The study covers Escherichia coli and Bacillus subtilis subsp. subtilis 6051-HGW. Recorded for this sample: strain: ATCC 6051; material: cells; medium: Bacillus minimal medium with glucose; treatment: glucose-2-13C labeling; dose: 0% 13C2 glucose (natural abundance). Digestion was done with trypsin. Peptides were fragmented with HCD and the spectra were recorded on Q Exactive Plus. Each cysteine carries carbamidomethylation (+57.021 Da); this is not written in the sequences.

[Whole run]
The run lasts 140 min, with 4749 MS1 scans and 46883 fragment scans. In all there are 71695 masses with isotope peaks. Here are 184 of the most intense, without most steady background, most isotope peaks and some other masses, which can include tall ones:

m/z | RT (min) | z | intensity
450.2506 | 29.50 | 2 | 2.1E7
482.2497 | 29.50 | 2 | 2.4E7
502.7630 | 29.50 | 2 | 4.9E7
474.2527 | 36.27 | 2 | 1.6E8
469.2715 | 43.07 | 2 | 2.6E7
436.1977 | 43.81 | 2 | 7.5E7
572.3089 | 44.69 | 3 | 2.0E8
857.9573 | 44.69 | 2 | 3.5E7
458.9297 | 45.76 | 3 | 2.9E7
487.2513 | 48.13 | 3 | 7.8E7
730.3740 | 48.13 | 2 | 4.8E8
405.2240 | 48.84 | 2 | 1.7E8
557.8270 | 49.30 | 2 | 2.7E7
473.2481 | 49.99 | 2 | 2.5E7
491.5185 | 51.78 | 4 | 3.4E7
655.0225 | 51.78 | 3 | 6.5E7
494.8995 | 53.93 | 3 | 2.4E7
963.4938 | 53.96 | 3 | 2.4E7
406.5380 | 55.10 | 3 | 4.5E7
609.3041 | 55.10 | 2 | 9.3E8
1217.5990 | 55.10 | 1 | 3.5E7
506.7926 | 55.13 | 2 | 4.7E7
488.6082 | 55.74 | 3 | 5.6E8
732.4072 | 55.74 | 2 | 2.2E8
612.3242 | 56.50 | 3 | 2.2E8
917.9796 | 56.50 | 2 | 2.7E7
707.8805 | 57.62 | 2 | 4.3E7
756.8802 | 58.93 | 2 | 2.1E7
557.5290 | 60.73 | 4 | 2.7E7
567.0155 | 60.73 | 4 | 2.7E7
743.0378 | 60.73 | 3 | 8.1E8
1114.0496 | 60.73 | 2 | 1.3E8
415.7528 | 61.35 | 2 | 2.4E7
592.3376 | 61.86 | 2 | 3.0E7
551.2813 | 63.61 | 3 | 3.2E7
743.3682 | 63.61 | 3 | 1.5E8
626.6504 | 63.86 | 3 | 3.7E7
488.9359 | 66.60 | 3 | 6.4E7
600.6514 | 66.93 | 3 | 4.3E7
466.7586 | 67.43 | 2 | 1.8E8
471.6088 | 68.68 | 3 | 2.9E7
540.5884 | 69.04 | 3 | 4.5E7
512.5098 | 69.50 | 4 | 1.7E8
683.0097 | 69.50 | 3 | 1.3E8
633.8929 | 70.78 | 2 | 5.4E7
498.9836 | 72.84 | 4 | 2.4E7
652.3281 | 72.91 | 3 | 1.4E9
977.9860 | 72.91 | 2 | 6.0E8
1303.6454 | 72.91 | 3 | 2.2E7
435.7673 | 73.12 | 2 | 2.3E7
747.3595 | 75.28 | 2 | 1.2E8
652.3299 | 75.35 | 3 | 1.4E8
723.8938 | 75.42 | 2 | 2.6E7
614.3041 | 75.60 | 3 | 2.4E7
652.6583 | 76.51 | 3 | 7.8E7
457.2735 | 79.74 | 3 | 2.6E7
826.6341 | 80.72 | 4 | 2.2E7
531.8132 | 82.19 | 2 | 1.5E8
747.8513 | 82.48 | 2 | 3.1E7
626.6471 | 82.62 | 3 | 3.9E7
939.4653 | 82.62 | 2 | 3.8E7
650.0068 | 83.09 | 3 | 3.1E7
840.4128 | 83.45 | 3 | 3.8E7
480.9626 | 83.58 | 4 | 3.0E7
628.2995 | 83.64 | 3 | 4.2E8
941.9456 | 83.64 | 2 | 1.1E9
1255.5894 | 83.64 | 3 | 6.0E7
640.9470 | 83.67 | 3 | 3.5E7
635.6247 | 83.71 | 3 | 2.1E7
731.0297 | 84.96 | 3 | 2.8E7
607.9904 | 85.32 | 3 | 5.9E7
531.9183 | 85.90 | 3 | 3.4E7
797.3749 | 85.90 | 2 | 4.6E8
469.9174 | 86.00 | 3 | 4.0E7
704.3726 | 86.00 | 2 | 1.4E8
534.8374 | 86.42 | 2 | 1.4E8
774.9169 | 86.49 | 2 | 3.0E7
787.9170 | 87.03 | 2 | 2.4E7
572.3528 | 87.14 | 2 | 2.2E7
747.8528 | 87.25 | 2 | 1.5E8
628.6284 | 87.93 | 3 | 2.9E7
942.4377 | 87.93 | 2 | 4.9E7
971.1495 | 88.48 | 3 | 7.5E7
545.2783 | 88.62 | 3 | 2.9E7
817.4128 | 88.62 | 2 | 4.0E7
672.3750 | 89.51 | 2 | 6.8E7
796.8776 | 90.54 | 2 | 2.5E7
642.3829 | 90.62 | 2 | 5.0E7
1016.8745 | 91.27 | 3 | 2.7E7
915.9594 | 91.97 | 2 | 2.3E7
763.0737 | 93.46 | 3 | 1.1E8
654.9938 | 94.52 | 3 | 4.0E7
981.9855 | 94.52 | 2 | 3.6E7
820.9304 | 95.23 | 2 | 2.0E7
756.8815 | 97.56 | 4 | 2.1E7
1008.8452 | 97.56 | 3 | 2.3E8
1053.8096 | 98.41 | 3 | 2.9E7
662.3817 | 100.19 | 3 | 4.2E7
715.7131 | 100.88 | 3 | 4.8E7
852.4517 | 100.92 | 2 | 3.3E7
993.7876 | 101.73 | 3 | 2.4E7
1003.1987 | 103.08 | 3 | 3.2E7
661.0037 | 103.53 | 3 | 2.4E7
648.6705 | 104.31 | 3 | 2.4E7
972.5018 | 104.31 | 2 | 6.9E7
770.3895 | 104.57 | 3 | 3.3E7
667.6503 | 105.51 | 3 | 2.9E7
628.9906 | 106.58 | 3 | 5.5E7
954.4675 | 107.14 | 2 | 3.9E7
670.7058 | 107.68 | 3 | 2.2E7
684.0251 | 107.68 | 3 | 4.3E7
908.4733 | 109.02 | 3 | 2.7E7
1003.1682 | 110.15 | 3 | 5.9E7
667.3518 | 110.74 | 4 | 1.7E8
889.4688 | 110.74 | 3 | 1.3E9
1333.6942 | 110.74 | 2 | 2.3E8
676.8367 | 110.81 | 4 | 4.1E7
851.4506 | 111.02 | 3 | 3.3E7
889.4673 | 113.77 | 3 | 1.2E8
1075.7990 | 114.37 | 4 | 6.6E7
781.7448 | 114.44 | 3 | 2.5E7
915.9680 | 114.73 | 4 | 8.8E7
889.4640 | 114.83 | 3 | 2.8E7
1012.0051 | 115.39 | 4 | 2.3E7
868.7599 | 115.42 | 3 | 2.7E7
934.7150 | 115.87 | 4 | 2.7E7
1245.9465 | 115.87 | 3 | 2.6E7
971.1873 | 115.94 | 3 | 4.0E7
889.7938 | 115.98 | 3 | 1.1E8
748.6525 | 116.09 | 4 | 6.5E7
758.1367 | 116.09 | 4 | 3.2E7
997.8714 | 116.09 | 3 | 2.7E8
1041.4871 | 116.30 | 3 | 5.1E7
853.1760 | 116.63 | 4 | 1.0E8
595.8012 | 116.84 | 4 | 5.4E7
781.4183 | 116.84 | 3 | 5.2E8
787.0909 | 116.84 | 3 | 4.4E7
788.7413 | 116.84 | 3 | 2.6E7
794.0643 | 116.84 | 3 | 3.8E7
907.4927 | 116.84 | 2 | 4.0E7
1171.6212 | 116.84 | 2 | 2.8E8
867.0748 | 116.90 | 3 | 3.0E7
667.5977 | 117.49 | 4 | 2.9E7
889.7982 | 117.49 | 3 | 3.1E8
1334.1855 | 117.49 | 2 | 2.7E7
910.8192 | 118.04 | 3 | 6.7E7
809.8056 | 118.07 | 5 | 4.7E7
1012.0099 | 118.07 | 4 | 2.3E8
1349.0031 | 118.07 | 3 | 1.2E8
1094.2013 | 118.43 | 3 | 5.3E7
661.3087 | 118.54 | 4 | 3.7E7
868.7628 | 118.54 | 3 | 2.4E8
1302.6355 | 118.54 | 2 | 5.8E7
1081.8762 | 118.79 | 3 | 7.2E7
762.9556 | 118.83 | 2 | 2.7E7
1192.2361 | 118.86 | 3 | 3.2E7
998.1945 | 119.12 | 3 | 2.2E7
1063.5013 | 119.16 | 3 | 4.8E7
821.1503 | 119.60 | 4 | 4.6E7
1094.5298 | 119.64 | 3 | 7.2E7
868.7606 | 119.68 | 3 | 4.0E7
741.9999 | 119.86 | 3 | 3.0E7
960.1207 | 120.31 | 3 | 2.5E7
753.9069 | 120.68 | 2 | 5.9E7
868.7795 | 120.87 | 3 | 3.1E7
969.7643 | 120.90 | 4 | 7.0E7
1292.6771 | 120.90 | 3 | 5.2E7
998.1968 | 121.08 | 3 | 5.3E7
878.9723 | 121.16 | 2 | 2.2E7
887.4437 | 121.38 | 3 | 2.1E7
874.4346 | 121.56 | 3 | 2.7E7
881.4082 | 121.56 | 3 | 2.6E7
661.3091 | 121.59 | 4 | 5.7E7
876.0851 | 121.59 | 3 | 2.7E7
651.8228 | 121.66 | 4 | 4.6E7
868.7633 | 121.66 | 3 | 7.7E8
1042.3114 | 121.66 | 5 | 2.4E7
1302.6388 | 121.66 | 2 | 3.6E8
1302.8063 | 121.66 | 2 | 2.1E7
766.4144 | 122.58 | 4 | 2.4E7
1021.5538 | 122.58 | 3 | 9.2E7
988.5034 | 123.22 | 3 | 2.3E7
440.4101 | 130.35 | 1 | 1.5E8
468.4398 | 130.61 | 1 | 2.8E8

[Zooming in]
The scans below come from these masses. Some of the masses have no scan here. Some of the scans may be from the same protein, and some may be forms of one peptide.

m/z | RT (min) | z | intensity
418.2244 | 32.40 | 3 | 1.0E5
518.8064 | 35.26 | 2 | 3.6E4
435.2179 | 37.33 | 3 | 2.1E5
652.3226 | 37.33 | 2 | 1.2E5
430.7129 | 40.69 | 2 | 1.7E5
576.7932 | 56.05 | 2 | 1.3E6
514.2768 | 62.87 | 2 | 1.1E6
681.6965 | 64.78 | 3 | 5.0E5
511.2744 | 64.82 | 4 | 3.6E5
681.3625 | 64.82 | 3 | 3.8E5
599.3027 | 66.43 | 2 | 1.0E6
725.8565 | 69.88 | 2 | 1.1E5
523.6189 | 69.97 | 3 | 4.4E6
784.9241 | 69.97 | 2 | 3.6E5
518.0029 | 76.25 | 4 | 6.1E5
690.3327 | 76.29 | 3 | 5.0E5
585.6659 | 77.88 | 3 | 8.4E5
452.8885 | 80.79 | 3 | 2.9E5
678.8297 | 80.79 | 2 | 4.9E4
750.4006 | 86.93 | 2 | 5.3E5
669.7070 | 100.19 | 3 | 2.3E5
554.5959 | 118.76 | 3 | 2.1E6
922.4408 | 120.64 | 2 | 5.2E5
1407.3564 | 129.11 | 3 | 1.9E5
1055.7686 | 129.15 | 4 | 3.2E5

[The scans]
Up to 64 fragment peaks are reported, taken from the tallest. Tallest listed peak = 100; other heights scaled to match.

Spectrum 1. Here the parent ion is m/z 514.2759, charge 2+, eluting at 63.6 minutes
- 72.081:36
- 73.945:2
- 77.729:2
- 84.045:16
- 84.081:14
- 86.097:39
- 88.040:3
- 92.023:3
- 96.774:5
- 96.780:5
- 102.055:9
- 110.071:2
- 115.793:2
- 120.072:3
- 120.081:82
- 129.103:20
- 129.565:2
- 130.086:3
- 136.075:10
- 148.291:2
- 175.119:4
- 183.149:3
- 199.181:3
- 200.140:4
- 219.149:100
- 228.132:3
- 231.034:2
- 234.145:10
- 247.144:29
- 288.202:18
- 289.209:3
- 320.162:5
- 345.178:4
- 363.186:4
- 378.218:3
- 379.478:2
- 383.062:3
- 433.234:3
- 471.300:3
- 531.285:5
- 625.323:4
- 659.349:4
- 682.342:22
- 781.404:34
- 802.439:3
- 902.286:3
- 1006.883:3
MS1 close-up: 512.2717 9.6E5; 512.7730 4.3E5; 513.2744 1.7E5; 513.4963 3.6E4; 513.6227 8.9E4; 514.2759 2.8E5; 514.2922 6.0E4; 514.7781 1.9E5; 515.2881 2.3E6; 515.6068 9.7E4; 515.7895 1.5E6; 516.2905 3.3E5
Leading candidate: FVVGYVESK
Estimated confidence: very strong, 99%
Other contenders: n/a
Source protein: Putative tRNA-binding protein YtpR (ytpR, O34943)
What each peak is: a(2) (219.149), imm. F (120.081), imm. V (72.081), y(7) (781.404), b(2) (247.144), y(6) (682.342), y(1)-H2O (129.103), imm. E-H2O (84.045), imm. K-NH3 (84.081), imm. Y (136.075), y(2) (234.145), imm. E (102.055), int VGY (320.162), y(3)-H2O (345.178), y(5) (625.323), y(3) (363.186), y(1)-NH3 (130.086)

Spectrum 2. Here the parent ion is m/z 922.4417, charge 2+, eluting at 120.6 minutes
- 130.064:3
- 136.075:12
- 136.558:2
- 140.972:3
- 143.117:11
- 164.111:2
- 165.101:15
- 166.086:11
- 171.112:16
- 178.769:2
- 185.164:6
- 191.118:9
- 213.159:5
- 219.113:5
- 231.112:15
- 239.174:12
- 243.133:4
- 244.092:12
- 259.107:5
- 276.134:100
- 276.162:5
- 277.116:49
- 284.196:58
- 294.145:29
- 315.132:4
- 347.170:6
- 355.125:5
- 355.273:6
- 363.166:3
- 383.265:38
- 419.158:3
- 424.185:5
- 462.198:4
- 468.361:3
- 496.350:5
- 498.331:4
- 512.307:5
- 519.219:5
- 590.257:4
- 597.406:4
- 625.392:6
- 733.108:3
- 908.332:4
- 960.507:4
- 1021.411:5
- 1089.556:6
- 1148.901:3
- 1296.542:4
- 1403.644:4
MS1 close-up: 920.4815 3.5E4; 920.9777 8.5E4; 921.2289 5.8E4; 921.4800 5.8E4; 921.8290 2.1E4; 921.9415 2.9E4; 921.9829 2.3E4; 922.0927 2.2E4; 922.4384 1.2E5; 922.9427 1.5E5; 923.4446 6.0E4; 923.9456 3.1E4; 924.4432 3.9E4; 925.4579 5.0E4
Leading candidate: GILVLEGDYEAGDAFQF
Estimated confidence: very strong, 99%
Other contenders: n/a
Source protein: Putative tRNA-binding protein YtpR (ytpR, O34943)
What each peak is: y(2)-H2O (276.134), b(3) (284.196), y(2)-NH3 (277.116), b(4) (383.265), y(2) (294.145), b(2) (171.112), int AGD (244.092), imm. Y (136.075), y(1) (166.086), a(2) (143.117), int AF-CO (191.118), b(6) (625.392), int LV-CO (185.164), b(10) (1089.556), int AFQ (347.170), a(4) (355.273), y(3)-NH3 (424.185), int AF (219.113), b(5) (496.350), int LV (213.159), int LE (243.133), int DAFQ (462.198), int AGDA (315.132), b(9) (960.507)

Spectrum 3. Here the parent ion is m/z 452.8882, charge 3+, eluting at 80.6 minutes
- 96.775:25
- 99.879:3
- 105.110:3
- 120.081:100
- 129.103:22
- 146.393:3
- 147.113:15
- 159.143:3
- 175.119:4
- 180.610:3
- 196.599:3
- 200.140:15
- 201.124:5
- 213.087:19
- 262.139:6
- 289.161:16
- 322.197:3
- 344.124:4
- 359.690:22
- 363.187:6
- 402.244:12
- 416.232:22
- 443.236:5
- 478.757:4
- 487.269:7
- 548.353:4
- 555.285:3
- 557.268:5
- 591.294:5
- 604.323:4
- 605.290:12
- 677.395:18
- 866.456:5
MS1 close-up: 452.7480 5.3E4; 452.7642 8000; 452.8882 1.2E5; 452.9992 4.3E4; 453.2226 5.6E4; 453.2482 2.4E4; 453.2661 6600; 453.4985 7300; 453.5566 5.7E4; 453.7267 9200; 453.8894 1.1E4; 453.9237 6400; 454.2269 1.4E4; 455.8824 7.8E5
Leading candidate: FPDMFKDITDK
Estimated confidence: very strong, 99%
Other contenders: n/a
Source protein: Iron-uptake system-binding protein (feuA, P40409)
What each peak is: imm. F (120.081), y(1)-H2O (129.103), y(1) (147.113), y(10)(2+) (605.290), y(2) (262.139), y(3) (363.187), y(5) (591.294), y(7) (866.456), int PDM (344.124)

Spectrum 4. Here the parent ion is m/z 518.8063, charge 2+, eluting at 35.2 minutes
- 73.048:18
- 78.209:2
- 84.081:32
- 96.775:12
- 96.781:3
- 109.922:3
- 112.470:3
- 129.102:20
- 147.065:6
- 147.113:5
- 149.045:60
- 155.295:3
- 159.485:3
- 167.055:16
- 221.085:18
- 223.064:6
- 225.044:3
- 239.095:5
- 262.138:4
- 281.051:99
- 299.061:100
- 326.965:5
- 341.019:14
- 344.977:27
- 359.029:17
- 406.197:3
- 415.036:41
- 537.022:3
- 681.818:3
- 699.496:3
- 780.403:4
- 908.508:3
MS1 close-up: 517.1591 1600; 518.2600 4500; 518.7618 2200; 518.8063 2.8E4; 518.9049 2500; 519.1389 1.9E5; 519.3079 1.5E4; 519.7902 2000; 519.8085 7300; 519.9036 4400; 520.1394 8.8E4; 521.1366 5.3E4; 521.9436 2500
Leading candidate: KKIEYLDK
Estimated confidence: strong, 90%
Other contenders: n/a
Source protein: Iron-uptake system-binding protein (feuA, P40409)
What each peak is: imm. K-NH3 (84.081), y(1)-H2O (129.102), y(1) (147.113), y(6) (780.403), y(2) (262.138), y(7) (908.508)

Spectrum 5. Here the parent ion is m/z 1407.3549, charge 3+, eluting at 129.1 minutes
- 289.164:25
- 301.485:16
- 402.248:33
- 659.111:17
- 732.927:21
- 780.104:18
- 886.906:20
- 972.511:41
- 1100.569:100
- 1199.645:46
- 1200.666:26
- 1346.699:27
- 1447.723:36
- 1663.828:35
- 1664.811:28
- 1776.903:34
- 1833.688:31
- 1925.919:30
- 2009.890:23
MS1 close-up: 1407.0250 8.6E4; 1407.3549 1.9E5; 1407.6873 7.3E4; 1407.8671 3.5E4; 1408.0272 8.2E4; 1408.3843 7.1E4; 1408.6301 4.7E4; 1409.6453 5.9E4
Leading candidate: ETTGFNIFNASSYLTIDENGPVALSETFVQDVNEILNR as its M+2 isotope
Estimated confidence: very weak, 30%
Other contenders: ETTGFNIFNASSYLTIDEN[Deamidated]GPVALSETFVQDVNEILNR as its M+1 isotope (very weak, 20%)
Source protein: Putative tRNA-binding protein YtpR (ytpR, O34943), if the peptide is right
What each peak is (best match): y(9) (1100.569), y(10) (1199.645), y(8) (972.511), y(14) (1663.828), y(15) (1776.903), y(3) (402.248), y(11) (1346.699), y(2) (289.164)

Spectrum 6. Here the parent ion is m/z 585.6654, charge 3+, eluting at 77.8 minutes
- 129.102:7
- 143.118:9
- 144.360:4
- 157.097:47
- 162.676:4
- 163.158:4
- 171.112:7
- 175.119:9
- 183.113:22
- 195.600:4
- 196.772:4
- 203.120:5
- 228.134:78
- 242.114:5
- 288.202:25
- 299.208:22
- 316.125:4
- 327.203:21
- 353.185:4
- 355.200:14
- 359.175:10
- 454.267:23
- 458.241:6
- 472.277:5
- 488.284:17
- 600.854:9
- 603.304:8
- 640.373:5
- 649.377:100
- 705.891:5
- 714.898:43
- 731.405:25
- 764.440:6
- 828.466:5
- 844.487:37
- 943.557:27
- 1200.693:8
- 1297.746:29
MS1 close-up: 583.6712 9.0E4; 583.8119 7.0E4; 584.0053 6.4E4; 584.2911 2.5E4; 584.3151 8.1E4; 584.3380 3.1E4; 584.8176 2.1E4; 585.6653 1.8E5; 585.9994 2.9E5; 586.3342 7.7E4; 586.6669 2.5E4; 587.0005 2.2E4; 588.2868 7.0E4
Leading candidate: VGAVMPSGLVIKDAELR
Estimated confidence: very strong, 99%
Other contenders: n/a
Source protein: Putative tRNA-binding protein YtpR (ytpR, O34943)
What each peak is: y(12)(2+) (649.377), b(3) (228.134), b(2) (157.097), y(13)(2+) (714.898), y(7) (844.487), y(12) (1297.746), y(8) (943.557), y(2) (288.202), y(6) (731.405), int PSGLV (454.267), a(4) (299.208), b(4) (327.203), y(4) (488.284), int PSGL (355.200), int GAVM (359.175), y(1) (175.119), y(11)(2+) (600.854), int AV-CO (143.118), y(5) (603.304), y(11) (1200.693), a(2) (129.102), int AV (171.112), b(5) (458.241), y(14)(2+) (764.440), y(12)-H2O(2+) (640.373), y(16)(2+) (828.466), y(8)(2+) (472.277), int PSG (242.114), y(13)-H2O(2+) (705.891)

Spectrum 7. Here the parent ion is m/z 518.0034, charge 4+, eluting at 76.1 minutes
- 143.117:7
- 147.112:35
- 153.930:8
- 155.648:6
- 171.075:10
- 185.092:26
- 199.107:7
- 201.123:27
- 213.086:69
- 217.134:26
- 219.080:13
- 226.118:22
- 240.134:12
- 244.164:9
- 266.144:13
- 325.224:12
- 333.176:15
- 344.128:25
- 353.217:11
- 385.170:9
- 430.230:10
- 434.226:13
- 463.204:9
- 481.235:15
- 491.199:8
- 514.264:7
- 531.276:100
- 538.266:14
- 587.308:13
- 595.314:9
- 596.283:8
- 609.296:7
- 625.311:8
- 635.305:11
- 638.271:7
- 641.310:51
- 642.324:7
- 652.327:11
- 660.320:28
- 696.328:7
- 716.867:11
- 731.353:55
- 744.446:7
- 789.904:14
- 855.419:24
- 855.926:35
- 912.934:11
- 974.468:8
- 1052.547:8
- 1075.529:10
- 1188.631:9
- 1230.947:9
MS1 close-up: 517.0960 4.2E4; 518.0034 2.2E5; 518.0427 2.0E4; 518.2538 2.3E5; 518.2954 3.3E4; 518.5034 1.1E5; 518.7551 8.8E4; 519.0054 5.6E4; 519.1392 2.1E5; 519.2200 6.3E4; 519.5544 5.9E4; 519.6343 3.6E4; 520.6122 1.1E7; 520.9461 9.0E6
Against scan 3, this peptide measures about 712.34 Da heavier. Shared peaks include that scan's y(1). Shifted by that mass: that scan's y(2) to 974.468 (y(9) here), y(3) to 1075.529 (y(10) here).
Leading candidate: FPDMFKDITDKAEPTGEK
Estimated confidence: very strong, 99%
Other contenders: n/a
Source protein: Iron-uptake system-binding protein (feuA, P40409)
What each peak is: y(5) (531.276), int PD (213.086), y(7) (731.353), y(17)(3+) (641.310), y(15)(2+) iso1 (855.926), y(1) (147.112), y(6) (660.320), a(2) (217.134), int PD-CO (185.092), int PDM (344.128), y(15)(2+) (855.419), y(3) (333.176), y(17)(4+) (481.235), y(14)(2+) (789.904), y(10)(2+) (538.266), y(4) (434.226), y(5)(2+) (266.144), y(12)(2+) (652.327), y(16)(2+) (912.934), y(10) (1075.529), y(8)(2+) (430.230), int EPTG (385.170), y(11) (1188.631), a(4) (463.204), y(9) (974.468), b(4) (491.199), int PT (199.107), b(12)-H2O(2+) (696.328), b(5) (638.271)

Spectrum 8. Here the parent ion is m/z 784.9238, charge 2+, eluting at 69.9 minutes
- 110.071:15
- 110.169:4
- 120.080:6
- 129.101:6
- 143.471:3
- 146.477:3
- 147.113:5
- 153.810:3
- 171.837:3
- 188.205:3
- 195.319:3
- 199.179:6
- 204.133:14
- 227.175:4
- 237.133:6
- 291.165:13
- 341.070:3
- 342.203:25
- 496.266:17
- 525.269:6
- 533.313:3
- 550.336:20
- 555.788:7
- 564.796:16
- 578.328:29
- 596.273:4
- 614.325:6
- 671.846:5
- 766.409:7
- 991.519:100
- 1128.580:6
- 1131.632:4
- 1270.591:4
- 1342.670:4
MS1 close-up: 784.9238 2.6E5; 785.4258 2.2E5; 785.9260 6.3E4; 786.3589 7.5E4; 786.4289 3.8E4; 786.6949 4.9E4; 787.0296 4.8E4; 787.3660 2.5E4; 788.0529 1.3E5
Leading candidate: LLDVHPQGAISFSGK
Estimated confidence: very strong, 99%
Other contenders: n/a
Source protein: Iron-uptake system-binding protein (feuA, P40409)
What each peak is: y(10) (991.519), b(5) (578.328), b(3) (342.203), a(5) (550.336), y(10)(2+) (496.266), y(11)(2+) (564.796), imm. H (110.071), y(2) (204.133), y(3) (291.165), y(8) (766.409), y(11)-H2O(2+) (555.788), y(1)-H2O (129.101), y(11) (1128.580), imm. F (120.080), y(5) (525.269), y(12)(2+) (614.325), int VH (237.133), a(2) (199.179), y(13)(2+) (671.846), y(1) (147.113), b(2) (227.175), b(11) (1131.632), y(13) (1342.670)

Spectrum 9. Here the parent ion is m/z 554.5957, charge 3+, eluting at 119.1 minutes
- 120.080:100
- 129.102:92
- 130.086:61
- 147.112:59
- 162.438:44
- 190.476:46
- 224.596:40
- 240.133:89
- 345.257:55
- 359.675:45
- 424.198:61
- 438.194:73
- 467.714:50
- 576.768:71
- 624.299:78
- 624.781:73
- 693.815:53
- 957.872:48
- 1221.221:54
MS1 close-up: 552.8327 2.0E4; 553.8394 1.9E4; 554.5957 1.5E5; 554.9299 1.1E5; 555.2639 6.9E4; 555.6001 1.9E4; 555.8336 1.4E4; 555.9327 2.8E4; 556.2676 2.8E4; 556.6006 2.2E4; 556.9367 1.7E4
Leading candidate: none found

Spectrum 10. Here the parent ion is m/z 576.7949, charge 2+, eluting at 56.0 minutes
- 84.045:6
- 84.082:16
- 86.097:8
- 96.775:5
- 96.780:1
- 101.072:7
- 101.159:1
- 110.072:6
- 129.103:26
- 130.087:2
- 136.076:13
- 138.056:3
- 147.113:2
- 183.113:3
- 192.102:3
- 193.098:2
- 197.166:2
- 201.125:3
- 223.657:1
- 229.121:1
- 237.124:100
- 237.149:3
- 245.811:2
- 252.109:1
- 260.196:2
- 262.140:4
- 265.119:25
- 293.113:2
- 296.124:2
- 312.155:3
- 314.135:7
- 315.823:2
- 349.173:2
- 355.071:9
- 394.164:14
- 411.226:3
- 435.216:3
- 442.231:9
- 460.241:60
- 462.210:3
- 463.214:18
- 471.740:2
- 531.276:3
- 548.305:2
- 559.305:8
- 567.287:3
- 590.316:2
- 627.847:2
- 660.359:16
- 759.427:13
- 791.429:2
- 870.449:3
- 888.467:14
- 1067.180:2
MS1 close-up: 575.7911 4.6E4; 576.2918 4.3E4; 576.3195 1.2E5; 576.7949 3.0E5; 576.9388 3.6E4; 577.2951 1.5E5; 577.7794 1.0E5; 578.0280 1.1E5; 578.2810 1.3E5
Leading candidate: TYEVTVPTDK
Estimated confidence: very strong, 99%
Other contenders: n/a
Source protein: Iron-uptake system-binding protein (feuA, P40409)
What each peak is: a(2) (237.124), y(4) (460.241), y(1)-H2O (129.103), b(2) (265.119), imm. K-NH3 (84.082), y(6) (660.359), y(8) (888.467), b(3) (394.164), imm. Y (136.076), y(7) (759.427), y(4)-H2O (442.231), y(5) (559.305), int PTD (314.135), imm. E-H2O (84.045), y(2) (262.140), int VT (201.125), y(8)-H2O (870.449), int VT-H2O (183.113), y(1) (147.113), y(1)-NH3 (130.087), int YE (293.113), int PTD-H2O (296.124), int EV (229.121)

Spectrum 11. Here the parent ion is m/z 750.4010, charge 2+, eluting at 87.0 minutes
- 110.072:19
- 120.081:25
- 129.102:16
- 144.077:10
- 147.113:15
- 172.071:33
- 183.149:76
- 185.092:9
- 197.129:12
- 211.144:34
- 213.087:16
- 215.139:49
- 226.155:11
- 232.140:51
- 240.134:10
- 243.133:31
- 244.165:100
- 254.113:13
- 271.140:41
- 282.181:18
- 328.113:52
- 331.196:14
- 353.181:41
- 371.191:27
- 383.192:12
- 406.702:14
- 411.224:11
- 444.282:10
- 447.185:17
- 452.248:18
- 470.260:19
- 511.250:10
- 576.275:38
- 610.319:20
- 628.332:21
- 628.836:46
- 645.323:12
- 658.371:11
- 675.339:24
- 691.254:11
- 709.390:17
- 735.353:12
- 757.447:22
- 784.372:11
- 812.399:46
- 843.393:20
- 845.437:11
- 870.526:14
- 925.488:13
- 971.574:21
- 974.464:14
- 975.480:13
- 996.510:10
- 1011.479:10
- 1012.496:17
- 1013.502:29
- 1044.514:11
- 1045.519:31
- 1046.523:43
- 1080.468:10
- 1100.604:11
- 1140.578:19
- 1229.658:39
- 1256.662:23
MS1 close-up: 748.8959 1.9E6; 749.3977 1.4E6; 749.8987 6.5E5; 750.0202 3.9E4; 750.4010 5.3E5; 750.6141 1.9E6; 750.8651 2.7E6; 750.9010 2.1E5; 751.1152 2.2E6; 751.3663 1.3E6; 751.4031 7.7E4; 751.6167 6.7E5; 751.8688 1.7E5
Leading candidate: NGVEETLVVDLSPK
Estimated confidence: very strong, 99%
Other contenders: n/a
Source protein: Putative tRNA-binding protein YtpR (ytpR, O34943)
What each peak is: y(2) (244.165), b(3) (271.140), y(11) (1229.658), b(2) (172.071), y(7) (757.447), y(9) (971.574), y(1)-H2O (129.102), y(1) (147.113), y(8) (870.526), y(3) (331.196), b(3)-NH3 (254.113), y(10) (1100.604), y(6) (658.371), y(2)-H2O (226.155), y(4) (444.282), a(2) (144.077)
Probably co-isolated: EIQVVSAIPDDFTDNSQGSAIHVTQDGR (4+, m/z 750.61): y(2) (232.140), b(2) (243.133), b(3) (371.191), b(4) (470.260), y(5) (576.275), y(6) (675.339), y(7) (812.399), y(8) (925.488), y(11) (1140.578)

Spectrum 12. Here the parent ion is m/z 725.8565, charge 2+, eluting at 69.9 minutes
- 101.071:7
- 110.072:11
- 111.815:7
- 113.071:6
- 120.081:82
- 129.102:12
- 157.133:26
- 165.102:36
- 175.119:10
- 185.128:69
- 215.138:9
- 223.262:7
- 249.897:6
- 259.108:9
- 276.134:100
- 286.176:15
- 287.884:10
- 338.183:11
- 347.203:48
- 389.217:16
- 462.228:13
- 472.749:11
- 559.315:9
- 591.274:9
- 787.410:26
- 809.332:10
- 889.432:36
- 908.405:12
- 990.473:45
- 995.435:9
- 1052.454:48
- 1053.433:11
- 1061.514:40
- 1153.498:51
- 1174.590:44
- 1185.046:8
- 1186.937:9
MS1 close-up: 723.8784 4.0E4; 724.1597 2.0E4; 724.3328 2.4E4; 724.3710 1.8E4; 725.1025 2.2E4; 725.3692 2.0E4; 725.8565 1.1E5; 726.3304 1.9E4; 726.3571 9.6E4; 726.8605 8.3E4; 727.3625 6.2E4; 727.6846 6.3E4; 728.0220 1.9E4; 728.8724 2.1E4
Leading candidate: IAITGSVESMEDAK
Estimated confidence: very strong, 99%
Other contenders: n/a
Source protein: Iron-uptake system-binding protein (feuA, P40409)
What each peak is: b(2) (185.128), y(11) (1153.498), y(10) (1052.454), a(2) (157.133), int AIT (286.176), y(8) (908.405), y(1)-H2O (129.102), y(7) (809.332), y(9) (995.435)

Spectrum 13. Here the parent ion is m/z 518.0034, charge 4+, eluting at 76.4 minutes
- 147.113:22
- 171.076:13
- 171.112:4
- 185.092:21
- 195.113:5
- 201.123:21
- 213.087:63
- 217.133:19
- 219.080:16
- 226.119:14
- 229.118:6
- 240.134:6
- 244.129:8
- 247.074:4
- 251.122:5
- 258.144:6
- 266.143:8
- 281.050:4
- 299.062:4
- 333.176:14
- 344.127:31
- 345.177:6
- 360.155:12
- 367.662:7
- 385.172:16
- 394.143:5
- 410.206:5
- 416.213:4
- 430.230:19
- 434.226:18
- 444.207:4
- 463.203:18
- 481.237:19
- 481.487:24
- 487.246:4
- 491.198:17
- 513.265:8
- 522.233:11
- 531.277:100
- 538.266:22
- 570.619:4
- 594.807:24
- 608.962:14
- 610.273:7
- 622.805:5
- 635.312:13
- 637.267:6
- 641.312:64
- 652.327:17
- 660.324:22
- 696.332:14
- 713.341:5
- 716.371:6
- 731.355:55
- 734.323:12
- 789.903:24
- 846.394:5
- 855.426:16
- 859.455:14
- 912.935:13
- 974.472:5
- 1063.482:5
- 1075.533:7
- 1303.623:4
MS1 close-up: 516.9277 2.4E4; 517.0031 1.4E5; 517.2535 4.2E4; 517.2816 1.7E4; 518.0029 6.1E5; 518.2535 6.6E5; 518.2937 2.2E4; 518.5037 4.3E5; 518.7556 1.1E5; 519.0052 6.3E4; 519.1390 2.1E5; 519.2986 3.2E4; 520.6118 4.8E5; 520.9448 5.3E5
Same precursor as scan 7 and at about the same time. Recurring here: that scan's y(10), y(10)(2+), y(12)(2+), y(14)(2+), y(15)(2+), y(16)(2+), y(17)(3+) and y(17)(4+).
Leading candidate: FPDMFKDITDKAEPTGEK
Estimated confidence: very strong, 99%
Other contenders: n/a
Source protein: Iron-uptake system-binding protein (feuA, P40409)
What each peak is: y(5) (531.277), y(17)(3+) (641.312), int PD (213.087), y(7) (731.355), int PDM (344.127), y(11)(2+) (594.807), y(14)(2+) (789.903), y(17)(4+) iso1 (481.487), y(10)(2+) (538.266), y(1) (147.113), y(6) (660.324), int DI-CO (201.123), int PD-CO (185.092), y(8)(2+) (430.230), y(17)(4+) (481.237), a(2) (217.133), a(4) (463.203), y(4) (434.226), b(4) (491.198), y(12)(2+) (652.327), y(15)(2+) (855.426), int DM-CO (219.080), int EPTG (385.172), y(16)(3+) (608.962), y(8) (859.455), y(3) (333.176), b(12)-H2O(2+) (696.332), y(16)(2+) (912.935), b(3) (360.155), int PDMFKD (734.323), y(5)-H2O (513.265), y(5)(2+) (266.143), int KD (244.129), y(10) (1075.533), int TDK (345.177), y(2)-H2O (258.144), y(13)(2+) (716.371), int DI (229.118), y(9) (974.472), y(7)-H2O (713.341), int DMF (394.143), y(4)-H2O (416.213), y(12) (1303.623), int DM (247.074), int DKAE (444.207), y(15)(3+) (570.619)

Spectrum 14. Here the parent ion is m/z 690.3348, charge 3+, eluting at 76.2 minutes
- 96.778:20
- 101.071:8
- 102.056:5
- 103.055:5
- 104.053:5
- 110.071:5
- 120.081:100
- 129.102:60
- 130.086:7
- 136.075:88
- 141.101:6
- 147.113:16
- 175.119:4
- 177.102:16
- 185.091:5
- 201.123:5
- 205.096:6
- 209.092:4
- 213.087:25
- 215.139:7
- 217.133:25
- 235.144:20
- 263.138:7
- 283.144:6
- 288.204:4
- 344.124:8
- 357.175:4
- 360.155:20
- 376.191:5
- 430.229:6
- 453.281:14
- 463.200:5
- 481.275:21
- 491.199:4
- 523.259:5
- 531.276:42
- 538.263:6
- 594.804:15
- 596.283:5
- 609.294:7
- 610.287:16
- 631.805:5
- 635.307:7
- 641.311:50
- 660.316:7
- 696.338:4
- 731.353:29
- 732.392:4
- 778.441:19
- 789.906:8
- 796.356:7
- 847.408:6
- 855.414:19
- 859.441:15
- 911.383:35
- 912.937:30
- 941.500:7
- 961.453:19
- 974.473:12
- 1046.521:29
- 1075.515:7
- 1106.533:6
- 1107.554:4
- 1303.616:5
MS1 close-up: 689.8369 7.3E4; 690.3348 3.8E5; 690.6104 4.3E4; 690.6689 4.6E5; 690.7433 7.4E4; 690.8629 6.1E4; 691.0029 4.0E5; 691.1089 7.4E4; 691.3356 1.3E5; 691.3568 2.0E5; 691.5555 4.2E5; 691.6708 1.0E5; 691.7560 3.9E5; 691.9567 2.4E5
The same neutral mass as scan 7, at another charge and at about the same time. The peaks in common include that scan's y(8)(2+), y(9), y(10), y(10)(2+), y(14)(2+), y(15)(2+), y(16)(2+) and y(17)(3+).
Leading candidate: FPDMFKDITDKAEPTGEK
Estimated confidence: very strong, 99%
Other contenders: n/a
Source protein: Iron-uptake system-binding protein (feuA, P40409)
What each peak is: imm. F (120.081), y(1)-H2O (129.102), y(17)(3+) (641.311), y(5) (531.276), y(16)(2+) (912.937), y(7) (731.353), int PD (213.087), a(2) (217.133), b(3) (360.155), y(15)(2+) (855.414), y(17)(2+) (961.453), y(1) (147.113), y(8) (859.441), y(11)(2+) (594.804), y(9) (974.473), int PDM (344.124), y(14)(2+) (789.906), y(1)-NH3 (130.086), y(6) (660.316), y(10) (1075.515), int IT (215.139), y(10)(2+) (538.263), y(8)(2+) (430.229), y(12) (1303.616), int PD-CO (185.091), a(4) (463.200), imm. M (104.053), imm. E (102.056), y(7)-H2O(2+) (357.175), b(4) (491.199), b(12)-H2O(2+) (696.338)

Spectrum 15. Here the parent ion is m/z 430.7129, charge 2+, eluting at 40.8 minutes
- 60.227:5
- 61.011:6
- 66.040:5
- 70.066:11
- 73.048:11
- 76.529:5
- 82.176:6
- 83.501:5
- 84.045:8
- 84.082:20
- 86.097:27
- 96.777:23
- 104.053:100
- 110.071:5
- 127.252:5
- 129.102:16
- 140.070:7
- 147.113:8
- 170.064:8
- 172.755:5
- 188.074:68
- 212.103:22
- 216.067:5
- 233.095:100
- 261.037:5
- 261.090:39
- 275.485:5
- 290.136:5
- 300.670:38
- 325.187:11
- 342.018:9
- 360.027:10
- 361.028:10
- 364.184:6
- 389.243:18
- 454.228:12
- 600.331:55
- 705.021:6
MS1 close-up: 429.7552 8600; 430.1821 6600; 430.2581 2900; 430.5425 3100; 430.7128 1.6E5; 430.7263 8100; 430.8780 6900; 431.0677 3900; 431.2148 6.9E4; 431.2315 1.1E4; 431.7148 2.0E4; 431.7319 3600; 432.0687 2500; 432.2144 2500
Leading candidate: MEPNIEK
Estimated confidence: weak, 60%
Other contenders: n/a
Source protein: Iron-uptake system-binding protein (feuA, P40409), if the peptide is right
What each peak is: imm. M (104.053), a(2) (233.095), y(5) (600.331), b(2) (261.090), y(5)(2+) (300.670), imm. L/I (86.097), int PN (212.103), imm. K-NH3 (84.082), y(3) (389.243), y(1)-H2O (129.102), int EPNI (454.228), imm. P (70.066), int PNI (325.187), y(1) (147.113), imm. E-H2O (84.045)

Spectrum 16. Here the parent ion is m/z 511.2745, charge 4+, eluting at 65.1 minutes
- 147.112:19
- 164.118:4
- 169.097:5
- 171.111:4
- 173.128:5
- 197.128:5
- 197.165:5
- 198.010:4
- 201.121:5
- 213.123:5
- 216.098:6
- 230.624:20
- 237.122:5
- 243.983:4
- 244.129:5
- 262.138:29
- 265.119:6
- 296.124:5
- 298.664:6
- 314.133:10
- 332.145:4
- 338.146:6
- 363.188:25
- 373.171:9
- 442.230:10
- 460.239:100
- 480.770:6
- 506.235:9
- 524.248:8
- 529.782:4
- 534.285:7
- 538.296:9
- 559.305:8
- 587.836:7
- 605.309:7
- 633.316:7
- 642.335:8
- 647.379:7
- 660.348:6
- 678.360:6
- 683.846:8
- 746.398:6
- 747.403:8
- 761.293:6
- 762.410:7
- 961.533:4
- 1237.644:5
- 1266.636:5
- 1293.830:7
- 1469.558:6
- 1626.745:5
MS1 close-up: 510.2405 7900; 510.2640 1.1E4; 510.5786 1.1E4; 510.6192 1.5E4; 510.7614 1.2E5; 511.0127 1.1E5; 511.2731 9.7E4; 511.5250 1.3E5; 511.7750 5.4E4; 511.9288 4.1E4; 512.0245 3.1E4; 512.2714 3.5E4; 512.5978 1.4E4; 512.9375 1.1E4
Compared with scan 10, the neutral mass is about 889.49 Da heavier. Recurring here: scan 10's y(1), y(2), y(4), y(5) and y(6).
Leading candidate: KIEYLDKTYEVTVPTDK
Estimated confidence: very strong, 99%
Other contenders: n/a
Source protein: Iron-uptake system-binding protein (feuA, P40409)
What each peak is: y(4) (460.239), y(2) (262.138), y(3) (363.188), y(4)(2+) (230.624), y(1) (147.112), y(4)-H2O (442.230), int PTD (314.133), b(10)(2+) (642.335), y(5) (559.305), b(5) (647.379), b(4) (534.285), b(6) (762.410), b(10)-H2O(2+) (633.316), int TY (265.119), y(6) (660.348), b(10)-NH3 (1266.636), int PTD-H2O (296.124), int VT (201.121), y(2)-H2O (244.129), int TY-CO (237.122), int VP (197.128), int VT-CO (173.128)

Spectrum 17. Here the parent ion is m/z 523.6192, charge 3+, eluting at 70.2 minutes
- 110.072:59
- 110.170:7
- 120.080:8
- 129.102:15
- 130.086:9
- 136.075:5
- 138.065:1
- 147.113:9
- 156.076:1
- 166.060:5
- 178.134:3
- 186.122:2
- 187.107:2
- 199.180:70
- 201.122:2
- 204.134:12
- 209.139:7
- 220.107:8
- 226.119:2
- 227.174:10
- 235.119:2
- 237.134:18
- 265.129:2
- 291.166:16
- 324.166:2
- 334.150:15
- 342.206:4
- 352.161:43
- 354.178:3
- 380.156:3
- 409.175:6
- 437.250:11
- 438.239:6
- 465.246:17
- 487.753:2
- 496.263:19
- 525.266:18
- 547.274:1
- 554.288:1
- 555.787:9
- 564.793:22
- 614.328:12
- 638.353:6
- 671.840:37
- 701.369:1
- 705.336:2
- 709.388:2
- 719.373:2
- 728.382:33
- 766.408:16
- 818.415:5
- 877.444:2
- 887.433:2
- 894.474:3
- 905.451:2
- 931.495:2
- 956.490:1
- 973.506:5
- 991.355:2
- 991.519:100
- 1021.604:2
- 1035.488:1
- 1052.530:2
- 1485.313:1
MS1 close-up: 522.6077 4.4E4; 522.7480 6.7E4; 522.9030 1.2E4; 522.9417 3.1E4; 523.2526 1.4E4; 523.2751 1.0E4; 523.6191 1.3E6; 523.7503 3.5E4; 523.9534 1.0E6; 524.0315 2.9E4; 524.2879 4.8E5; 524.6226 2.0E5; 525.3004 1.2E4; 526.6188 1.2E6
Same neutral mass as scan 8, at another charge and at about the same time. The peaks in common include that scan's y(3), y(5), y(8), y(10), y(10)(2+), y(11)(2+), y(12)(2+) and y(13)(2+).
Leading candidate: LLDVHPQGAISFSGK
Estimated confidence: very strong, 99%
Other contenders: n/a
Source protein: Iron-uptake system-binding protein (feuA, P40409)
What each peak is: y(10) (991.519), a(2) (199.180), imm. H (110.072), int DVH (352.161), y(13)(2+) (671.840), y(14)(2+) (728.382), y(11)(2+) (564.793), y(10)(2+) (496.263), int VH (237.134), y(5) (525.266), int LDVH (465.246), y(8) (766.408), y(3) (291.166), y(1)-H2O (129.102), y(12)(2+) (614.328), y(2) (204.134), b(2) (227.174), y(1) (147.113), y(1)-NH3 (130.086), y(11)-H2O(2+) (555.787), imm. F (120.080), int VH-CO (209.139), y(6) (638.353), y(4) (438.239), y(10)-H2O (973.506), y(9) (894.474), int PQGA (354.178), y(9)-NH3 (877.444), int HP (235.119), int PQ (226.119), y(2)-H2O (186.122), y(10)-NH3(2+) (487.753), int IS (201.122), y(2)-NH3 (187.107), b(9) (931.495), y(14)-H2O(2+) (719.373), y(7) (709.388)

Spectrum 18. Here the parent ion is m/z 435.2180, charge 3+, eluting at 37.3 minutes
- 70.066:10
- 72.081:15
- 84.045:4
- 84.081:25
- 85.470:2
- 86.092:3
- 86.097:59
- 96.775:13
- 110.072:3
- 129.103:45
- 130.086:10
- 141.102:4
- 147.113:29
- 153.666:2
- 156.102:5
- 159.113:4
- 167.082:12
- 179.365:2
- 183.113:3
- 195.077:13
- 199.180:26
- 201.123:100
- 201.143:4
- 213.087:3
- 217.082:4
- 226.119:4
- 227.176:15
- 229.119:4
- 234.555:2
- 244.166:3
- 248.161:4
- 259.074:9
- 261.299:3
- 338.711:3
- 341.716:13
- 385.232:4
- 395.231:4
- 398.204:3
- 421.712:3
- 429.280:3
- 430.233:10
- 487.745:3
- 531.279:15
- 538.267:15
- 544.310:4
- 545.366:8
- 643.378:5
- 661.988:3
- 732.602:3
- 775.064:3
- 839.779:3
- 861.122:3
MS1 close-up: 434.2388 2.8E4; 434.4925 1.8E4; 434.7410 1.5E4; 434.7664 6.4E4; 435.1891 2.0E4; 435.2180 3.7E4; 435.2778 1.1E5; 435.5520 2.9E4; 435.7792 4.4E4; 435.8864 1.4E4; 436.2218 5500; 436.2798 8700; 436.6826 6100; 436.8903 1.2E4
Against scan 14, the neutral mass is about 765.35 Da lighter. Recurring here: that scan's y(1), y(5), y(8)(2+) and y(10)(2+).
Leading candidate: DITDKAEPTGEK
Estimated confidence: strong, 90%
Other contenders: n/a
Source protein: Iron-uptake system-binding protein (feuA, P40409)
What each peak is: a(2) (201.123), imm. L/I (86.097), y(1)-H2O (129.103), y(1) (147.113), imm. K-NH3 (84.081), y(5) (531.279), y(10)(2+) (538.267), y(8)(2+) (430.233), y(1)-NH3 (130.086), imm. P (70.066), int TD (217.082), b(2) (229.119), imm. E-H2O (84.045), y(9)(2+) (487.745)

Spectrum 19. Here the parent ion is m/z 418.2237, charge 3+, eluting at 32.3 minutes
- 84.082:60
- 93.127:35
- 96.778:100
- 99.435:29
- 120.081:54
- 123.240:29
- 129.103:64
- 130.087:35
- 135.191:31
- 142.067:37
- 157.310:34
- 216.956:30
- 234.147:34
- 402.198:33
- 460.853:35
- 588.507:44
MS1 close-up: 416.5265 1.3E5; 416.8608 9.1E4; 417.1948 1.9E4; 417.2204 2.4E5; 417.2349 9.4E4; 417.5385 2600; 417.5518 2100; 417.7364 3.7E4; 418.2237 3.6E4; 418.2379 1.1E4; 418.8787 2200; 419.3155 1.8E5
Leading candidate: KSRWWFAGSK
Estimated confidence: weak, 60%
Other contenders: n/a
Source protein: Uncharacterized protein (J5227_08125, A0A8I1WFM7), if the peptide is right
What each peak is: y(1)-H2O (129.103), imm. K-NH3 (84.082), imm. F (120.081), y(1)-NH3 (130.087), y(2) (234.147)

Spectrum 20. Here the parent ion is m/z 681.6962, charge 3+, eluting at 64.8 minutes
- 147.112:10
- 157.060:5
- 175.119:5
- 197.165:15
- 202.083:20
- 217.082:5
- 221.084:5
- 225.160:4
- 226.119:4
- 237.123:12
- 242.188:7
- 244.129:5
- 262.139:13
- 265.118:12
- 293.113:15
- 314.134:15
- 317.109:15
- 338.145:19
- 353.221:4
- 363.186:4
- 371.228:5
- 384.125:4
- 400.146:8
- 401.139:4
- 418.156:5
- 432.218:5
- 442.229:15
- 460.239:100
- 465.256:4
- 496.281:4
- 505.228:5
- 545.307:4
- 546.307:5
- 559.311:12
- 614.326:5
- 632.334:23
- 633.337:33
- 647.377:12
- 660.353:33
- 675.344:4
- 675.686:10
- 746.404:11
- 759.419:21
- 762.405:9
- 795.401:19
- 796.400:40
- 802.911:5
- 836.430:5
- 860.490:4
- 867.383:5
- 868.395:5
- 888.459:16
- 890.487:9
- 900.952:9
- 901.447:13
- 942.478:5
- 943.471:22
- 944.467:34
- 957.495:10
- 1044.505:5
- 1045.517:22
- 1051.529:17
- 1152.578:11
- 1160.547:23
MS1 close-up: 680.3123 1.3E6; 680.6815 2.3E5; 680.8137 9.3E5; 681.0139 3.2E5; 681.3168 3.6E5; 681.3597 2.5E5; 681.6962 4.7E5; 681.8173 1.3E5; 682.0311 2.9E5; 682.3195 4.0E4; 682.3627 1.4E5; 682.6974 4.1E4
Leading candidate: KIEYLDKTYEVTVPTDK as its M+1 isotope
Estimated confidence: very strong, 99%
Other contenders: n/a
Source protein: Iron-uptake system-binding protein (feuA, P40409)
What each peak is: y(4) (460.239), y(6) (660.353), b(10)-H2O(2+) (633.337), y(11)-NH3(2+) (632.334), y(7) (759.419), y(9) (1051.529), y(8) (888.459), int EY (293.113), int PTD (314.134), y(4)-H2O (442.229), y(2) (262.139), y(15)(2+) iso1 (901.447), int TY (265.118), int TY-CO (237.123), y(5) (559.311), b(5) (647.377), y(10) (1152.578), y(1) (147.112), prec-NH3(3+) (675.686), y(16)(2+) (957.495), b(7) (890.487), b(6) (762.405), y(15)(2+) (900.952), b(2) (242.188), y(2)-H2O (244.129), int TD (217.082), y(14)(2+) (836.430), b(3) (371.228), prec-H2O(3+) (675.344), b(8)(2+) (496.281), y(3) (363.186), b(2)-NH3 (225.160), b(3)-H2O (353.221)

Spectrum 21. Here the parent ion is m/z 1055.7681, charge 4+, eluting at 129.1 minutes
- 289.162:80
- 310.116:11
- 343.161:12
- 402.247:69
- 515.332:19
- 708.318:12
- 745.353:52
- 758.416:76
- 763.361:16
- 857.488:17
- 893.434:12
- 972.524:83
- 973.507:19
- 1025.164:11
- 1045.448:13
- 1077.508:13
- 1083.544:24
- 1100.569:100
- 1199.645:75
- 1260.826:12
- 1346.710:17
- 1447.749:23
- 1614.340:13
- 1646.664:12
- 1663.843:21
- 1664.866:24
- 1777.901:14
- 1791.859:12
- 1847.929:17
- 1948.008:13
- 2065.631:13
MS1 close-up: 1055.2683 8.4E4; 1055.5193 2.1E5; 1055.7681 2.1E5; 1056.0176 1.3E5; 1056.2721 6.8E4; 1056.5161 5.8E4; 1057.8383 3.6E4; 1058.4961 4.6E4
Leading candidate: ETTGFNIFNASSYLTIDENGPVALSETFVQDVNEILNR as its M+2 isotope
Estimated confidence: weak, 60%
Other contenders: ETTGFNIFNASSYLTIDEN[Deamidated]GPVALSETFVQDVNEILNR as its M+1 isotope (very weak, 30%)
Source protein: Putative tRNA-binding protein YtpR (ytpR, O34943)
What each peak is (best match): y(9) (1100.569), y(8) (972.524), y(2) (289.162), y(6) (758.416), y(10) (1199.645), y(3) (402.247), b(7)-H2O (745.353), y(9)-NH3 (1083.544), y(12) (1447.749), y(14) (1663.843), y(4) (515.332), y(7) (857.488), y(16) (1847.929), y(11) (1346.710), b(7) (763.361), b(10)-H2O (1077.508), int VQD (343.161)

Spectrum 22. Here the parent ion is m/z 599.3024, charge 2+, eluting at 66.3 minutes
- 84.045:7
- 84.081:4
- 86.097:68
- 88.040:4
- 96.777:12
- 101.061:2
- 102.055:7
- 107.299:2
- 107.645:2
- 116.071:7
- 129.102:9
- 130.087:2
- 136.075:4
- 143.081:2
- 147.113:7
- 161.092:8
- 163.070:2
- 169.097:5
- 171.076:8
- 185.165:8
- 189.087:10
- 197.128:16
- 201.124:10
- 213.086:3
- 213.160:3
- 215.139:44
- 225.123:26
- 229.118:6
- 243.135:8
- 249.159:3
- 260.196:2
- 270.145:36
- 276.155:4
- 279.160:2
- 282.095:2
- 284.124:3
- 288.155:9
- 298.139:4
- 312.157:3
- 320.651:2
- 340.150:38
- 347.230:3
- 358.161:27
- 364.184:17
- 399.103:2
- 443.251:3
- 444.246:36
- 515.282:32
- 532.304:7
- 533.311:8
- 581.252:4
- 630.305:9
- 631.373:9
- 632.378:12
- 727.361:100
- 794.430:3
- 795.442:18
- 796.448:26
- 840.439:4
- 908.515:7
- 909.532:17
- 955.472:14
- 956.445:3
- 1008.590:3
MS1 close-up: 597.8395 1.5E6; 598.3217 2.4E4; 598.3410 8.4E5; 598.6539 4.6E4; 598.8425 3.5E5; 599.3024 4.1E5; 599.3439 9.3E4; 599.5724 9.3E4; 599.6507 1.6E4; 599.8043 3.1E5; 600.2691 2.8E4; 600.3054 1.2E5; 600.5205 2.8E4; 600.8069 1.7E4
Leading candidate: ELDLPDAPAEK
Estimated confidence: very strong, 99%
Other contenders: n/a
Source protein: Putative tRNA-binding protein YtpR (ytpR, O34943)
What each peak is: y(7) (727.361), imm. L/I (86.097), a(2) (215.139), b(3)-H2O (340.150), y(4) (444.246), y(5) (515.282), b(3) (358.161), b(2)-H2O (225.123), y(7)(2+) (364.184), y(9) (955.472), int LD-CO (201.124), y(1)-H2O (129.102), y(6) (630.305), b(2) (243.135), imm. E-H2O (84.045), a(1) (102.055), y(1) (147.113), int LD (229.118), int AP (169.097), y(8) (840.439), int PDAPAE (581.252), imm. D (88.040), y(2) (276.155), int PAE (298.139), imm. K-NH3 (84.081), int PDA (284.124), int PD (213.086), y(1)-NH3 (130.087)

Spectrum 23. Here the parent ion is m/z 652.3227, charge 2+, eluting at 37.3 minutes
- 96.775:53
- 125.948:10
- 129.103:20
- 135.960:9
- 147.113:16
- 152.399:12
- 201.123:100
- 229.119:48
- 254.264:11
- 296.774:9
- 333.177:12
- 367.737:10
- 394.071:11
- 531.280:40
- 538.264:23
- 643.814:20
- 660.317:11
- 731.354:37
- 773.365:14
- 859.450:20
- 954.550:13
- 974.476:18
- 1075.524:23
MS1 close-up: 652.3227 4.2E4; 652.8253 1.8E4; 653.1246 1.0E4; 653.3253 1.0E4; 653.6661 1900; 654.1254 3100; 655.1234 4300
Same neutral mass as scan 18, at another charge and at about the same time. Shared peaks include scan 18's b(2), y(1), y(5) and y(10)(2+).
Leading candidate: DITDKAEPTGEK
Estimated confidence: very strong, 99%
Other contenders: n/a
Source protein: Iron-uptake system-binding protein (feuA, P40409)
What each peak is: a(2) (201.123), b(2) (229.119), y(5) (531.280), y(7) (731.354), y(10)(2+) (538.264), y(10) (1075.524), y(1)-H2O (129.103), prec-NH3(2+) (643.814), y(8) (859.450), y(9) (974.476), y(1) (147.113), b(7) (773.365), y(3) (333.177), y(6) (660.317)

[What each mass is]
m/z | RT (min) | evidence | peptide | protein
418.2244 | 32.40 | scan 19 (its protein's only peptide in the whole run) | KSRWWFAGSK (uncertain) | Uncharacterized protein (A0A8I1WFM7), if the peptide is right (rests on one peptide)
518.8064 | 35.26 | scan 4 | KKIEYLDK | feuA
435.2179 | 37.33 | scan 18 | DITDKAEPTGEK | feuA
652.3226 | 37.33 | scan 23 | DITDKAEPTGEK | feuA
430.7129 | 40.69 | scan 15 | MEPNIEK (uncertain) | feuA, if the peptide is right
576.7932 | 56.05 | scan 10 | TYEVTVPTDK | feuA
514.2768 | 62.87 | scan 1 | FVVGYVESK | ytpR
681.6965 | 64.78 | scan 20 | KIEYLDKTYEVTVPTDK as its M+1 isotope | feuA
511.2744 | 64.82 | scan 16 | KIEYLDKTYEVTVPTDK | feuA
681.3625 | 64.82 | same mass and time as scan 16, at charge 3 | KIEYLDKTYEVTVPTDK | feuA
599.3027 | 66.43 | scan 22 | ELDLPDAPAEK | ytpR
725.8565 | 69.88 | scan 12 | IAITGSVESMEDAK | feuA
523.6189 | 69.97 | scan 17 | LLDVHPQGAISFSGK | feuA
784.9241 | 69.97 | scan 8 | LLDVHPQGAISFSGK | feuA
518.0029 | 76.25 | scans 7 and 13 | FPDMFKDITDKAEPTGEK | feuA
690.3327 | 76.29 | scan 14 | FPDMFKDITDKAEPTGEK | feuA
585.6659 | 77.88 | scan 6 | VGAVMPSGLVIKDAELR | ytpR
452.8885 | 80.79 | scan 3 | FPDMFKDITDK | feuA
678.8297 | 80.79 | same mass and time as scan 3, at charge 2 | FPDMFKDITDK | feuA
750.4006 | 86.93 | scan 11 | NGVEETLVVDLSPK | ytpR
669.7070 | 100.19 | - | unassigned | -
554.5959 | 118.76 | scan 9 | unassigned | -
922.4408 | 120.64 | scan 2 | GILVLEGDYEAGDAFQF | ytpR
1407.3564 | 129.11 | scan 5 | ETTGFNIFNASSYLTIDENGPVALSETFVQDVNEILNR as its M+2 isotope (only a guess) | ytpR, if the peptide is right
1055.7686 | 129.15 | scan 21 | ETTGFNIFNASSYLTIDENGPVALSETFVQDVNEILNR as its M+2 isotope (uncertain) | ytpR

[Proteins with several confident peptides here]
- Scans 1, 2, 6, 11, 21 and 22: 6 peptides of Putative tRNA-binding protein YtpR (ytpR, O34943). These scans cover residues 44-104, 145-161 and 174-201 of its 201 residues. Scan 5 may belong here too.
- Scans 3, 4, 7, 8, 10, 12, 13, 14, 16, 17, 18, 20 and 23: 8 peptides of Iron-uptake system-binding protein (feuA, P40409). These scans cover residues 39-103 of its 317 residues. Scan 15 may belong here too.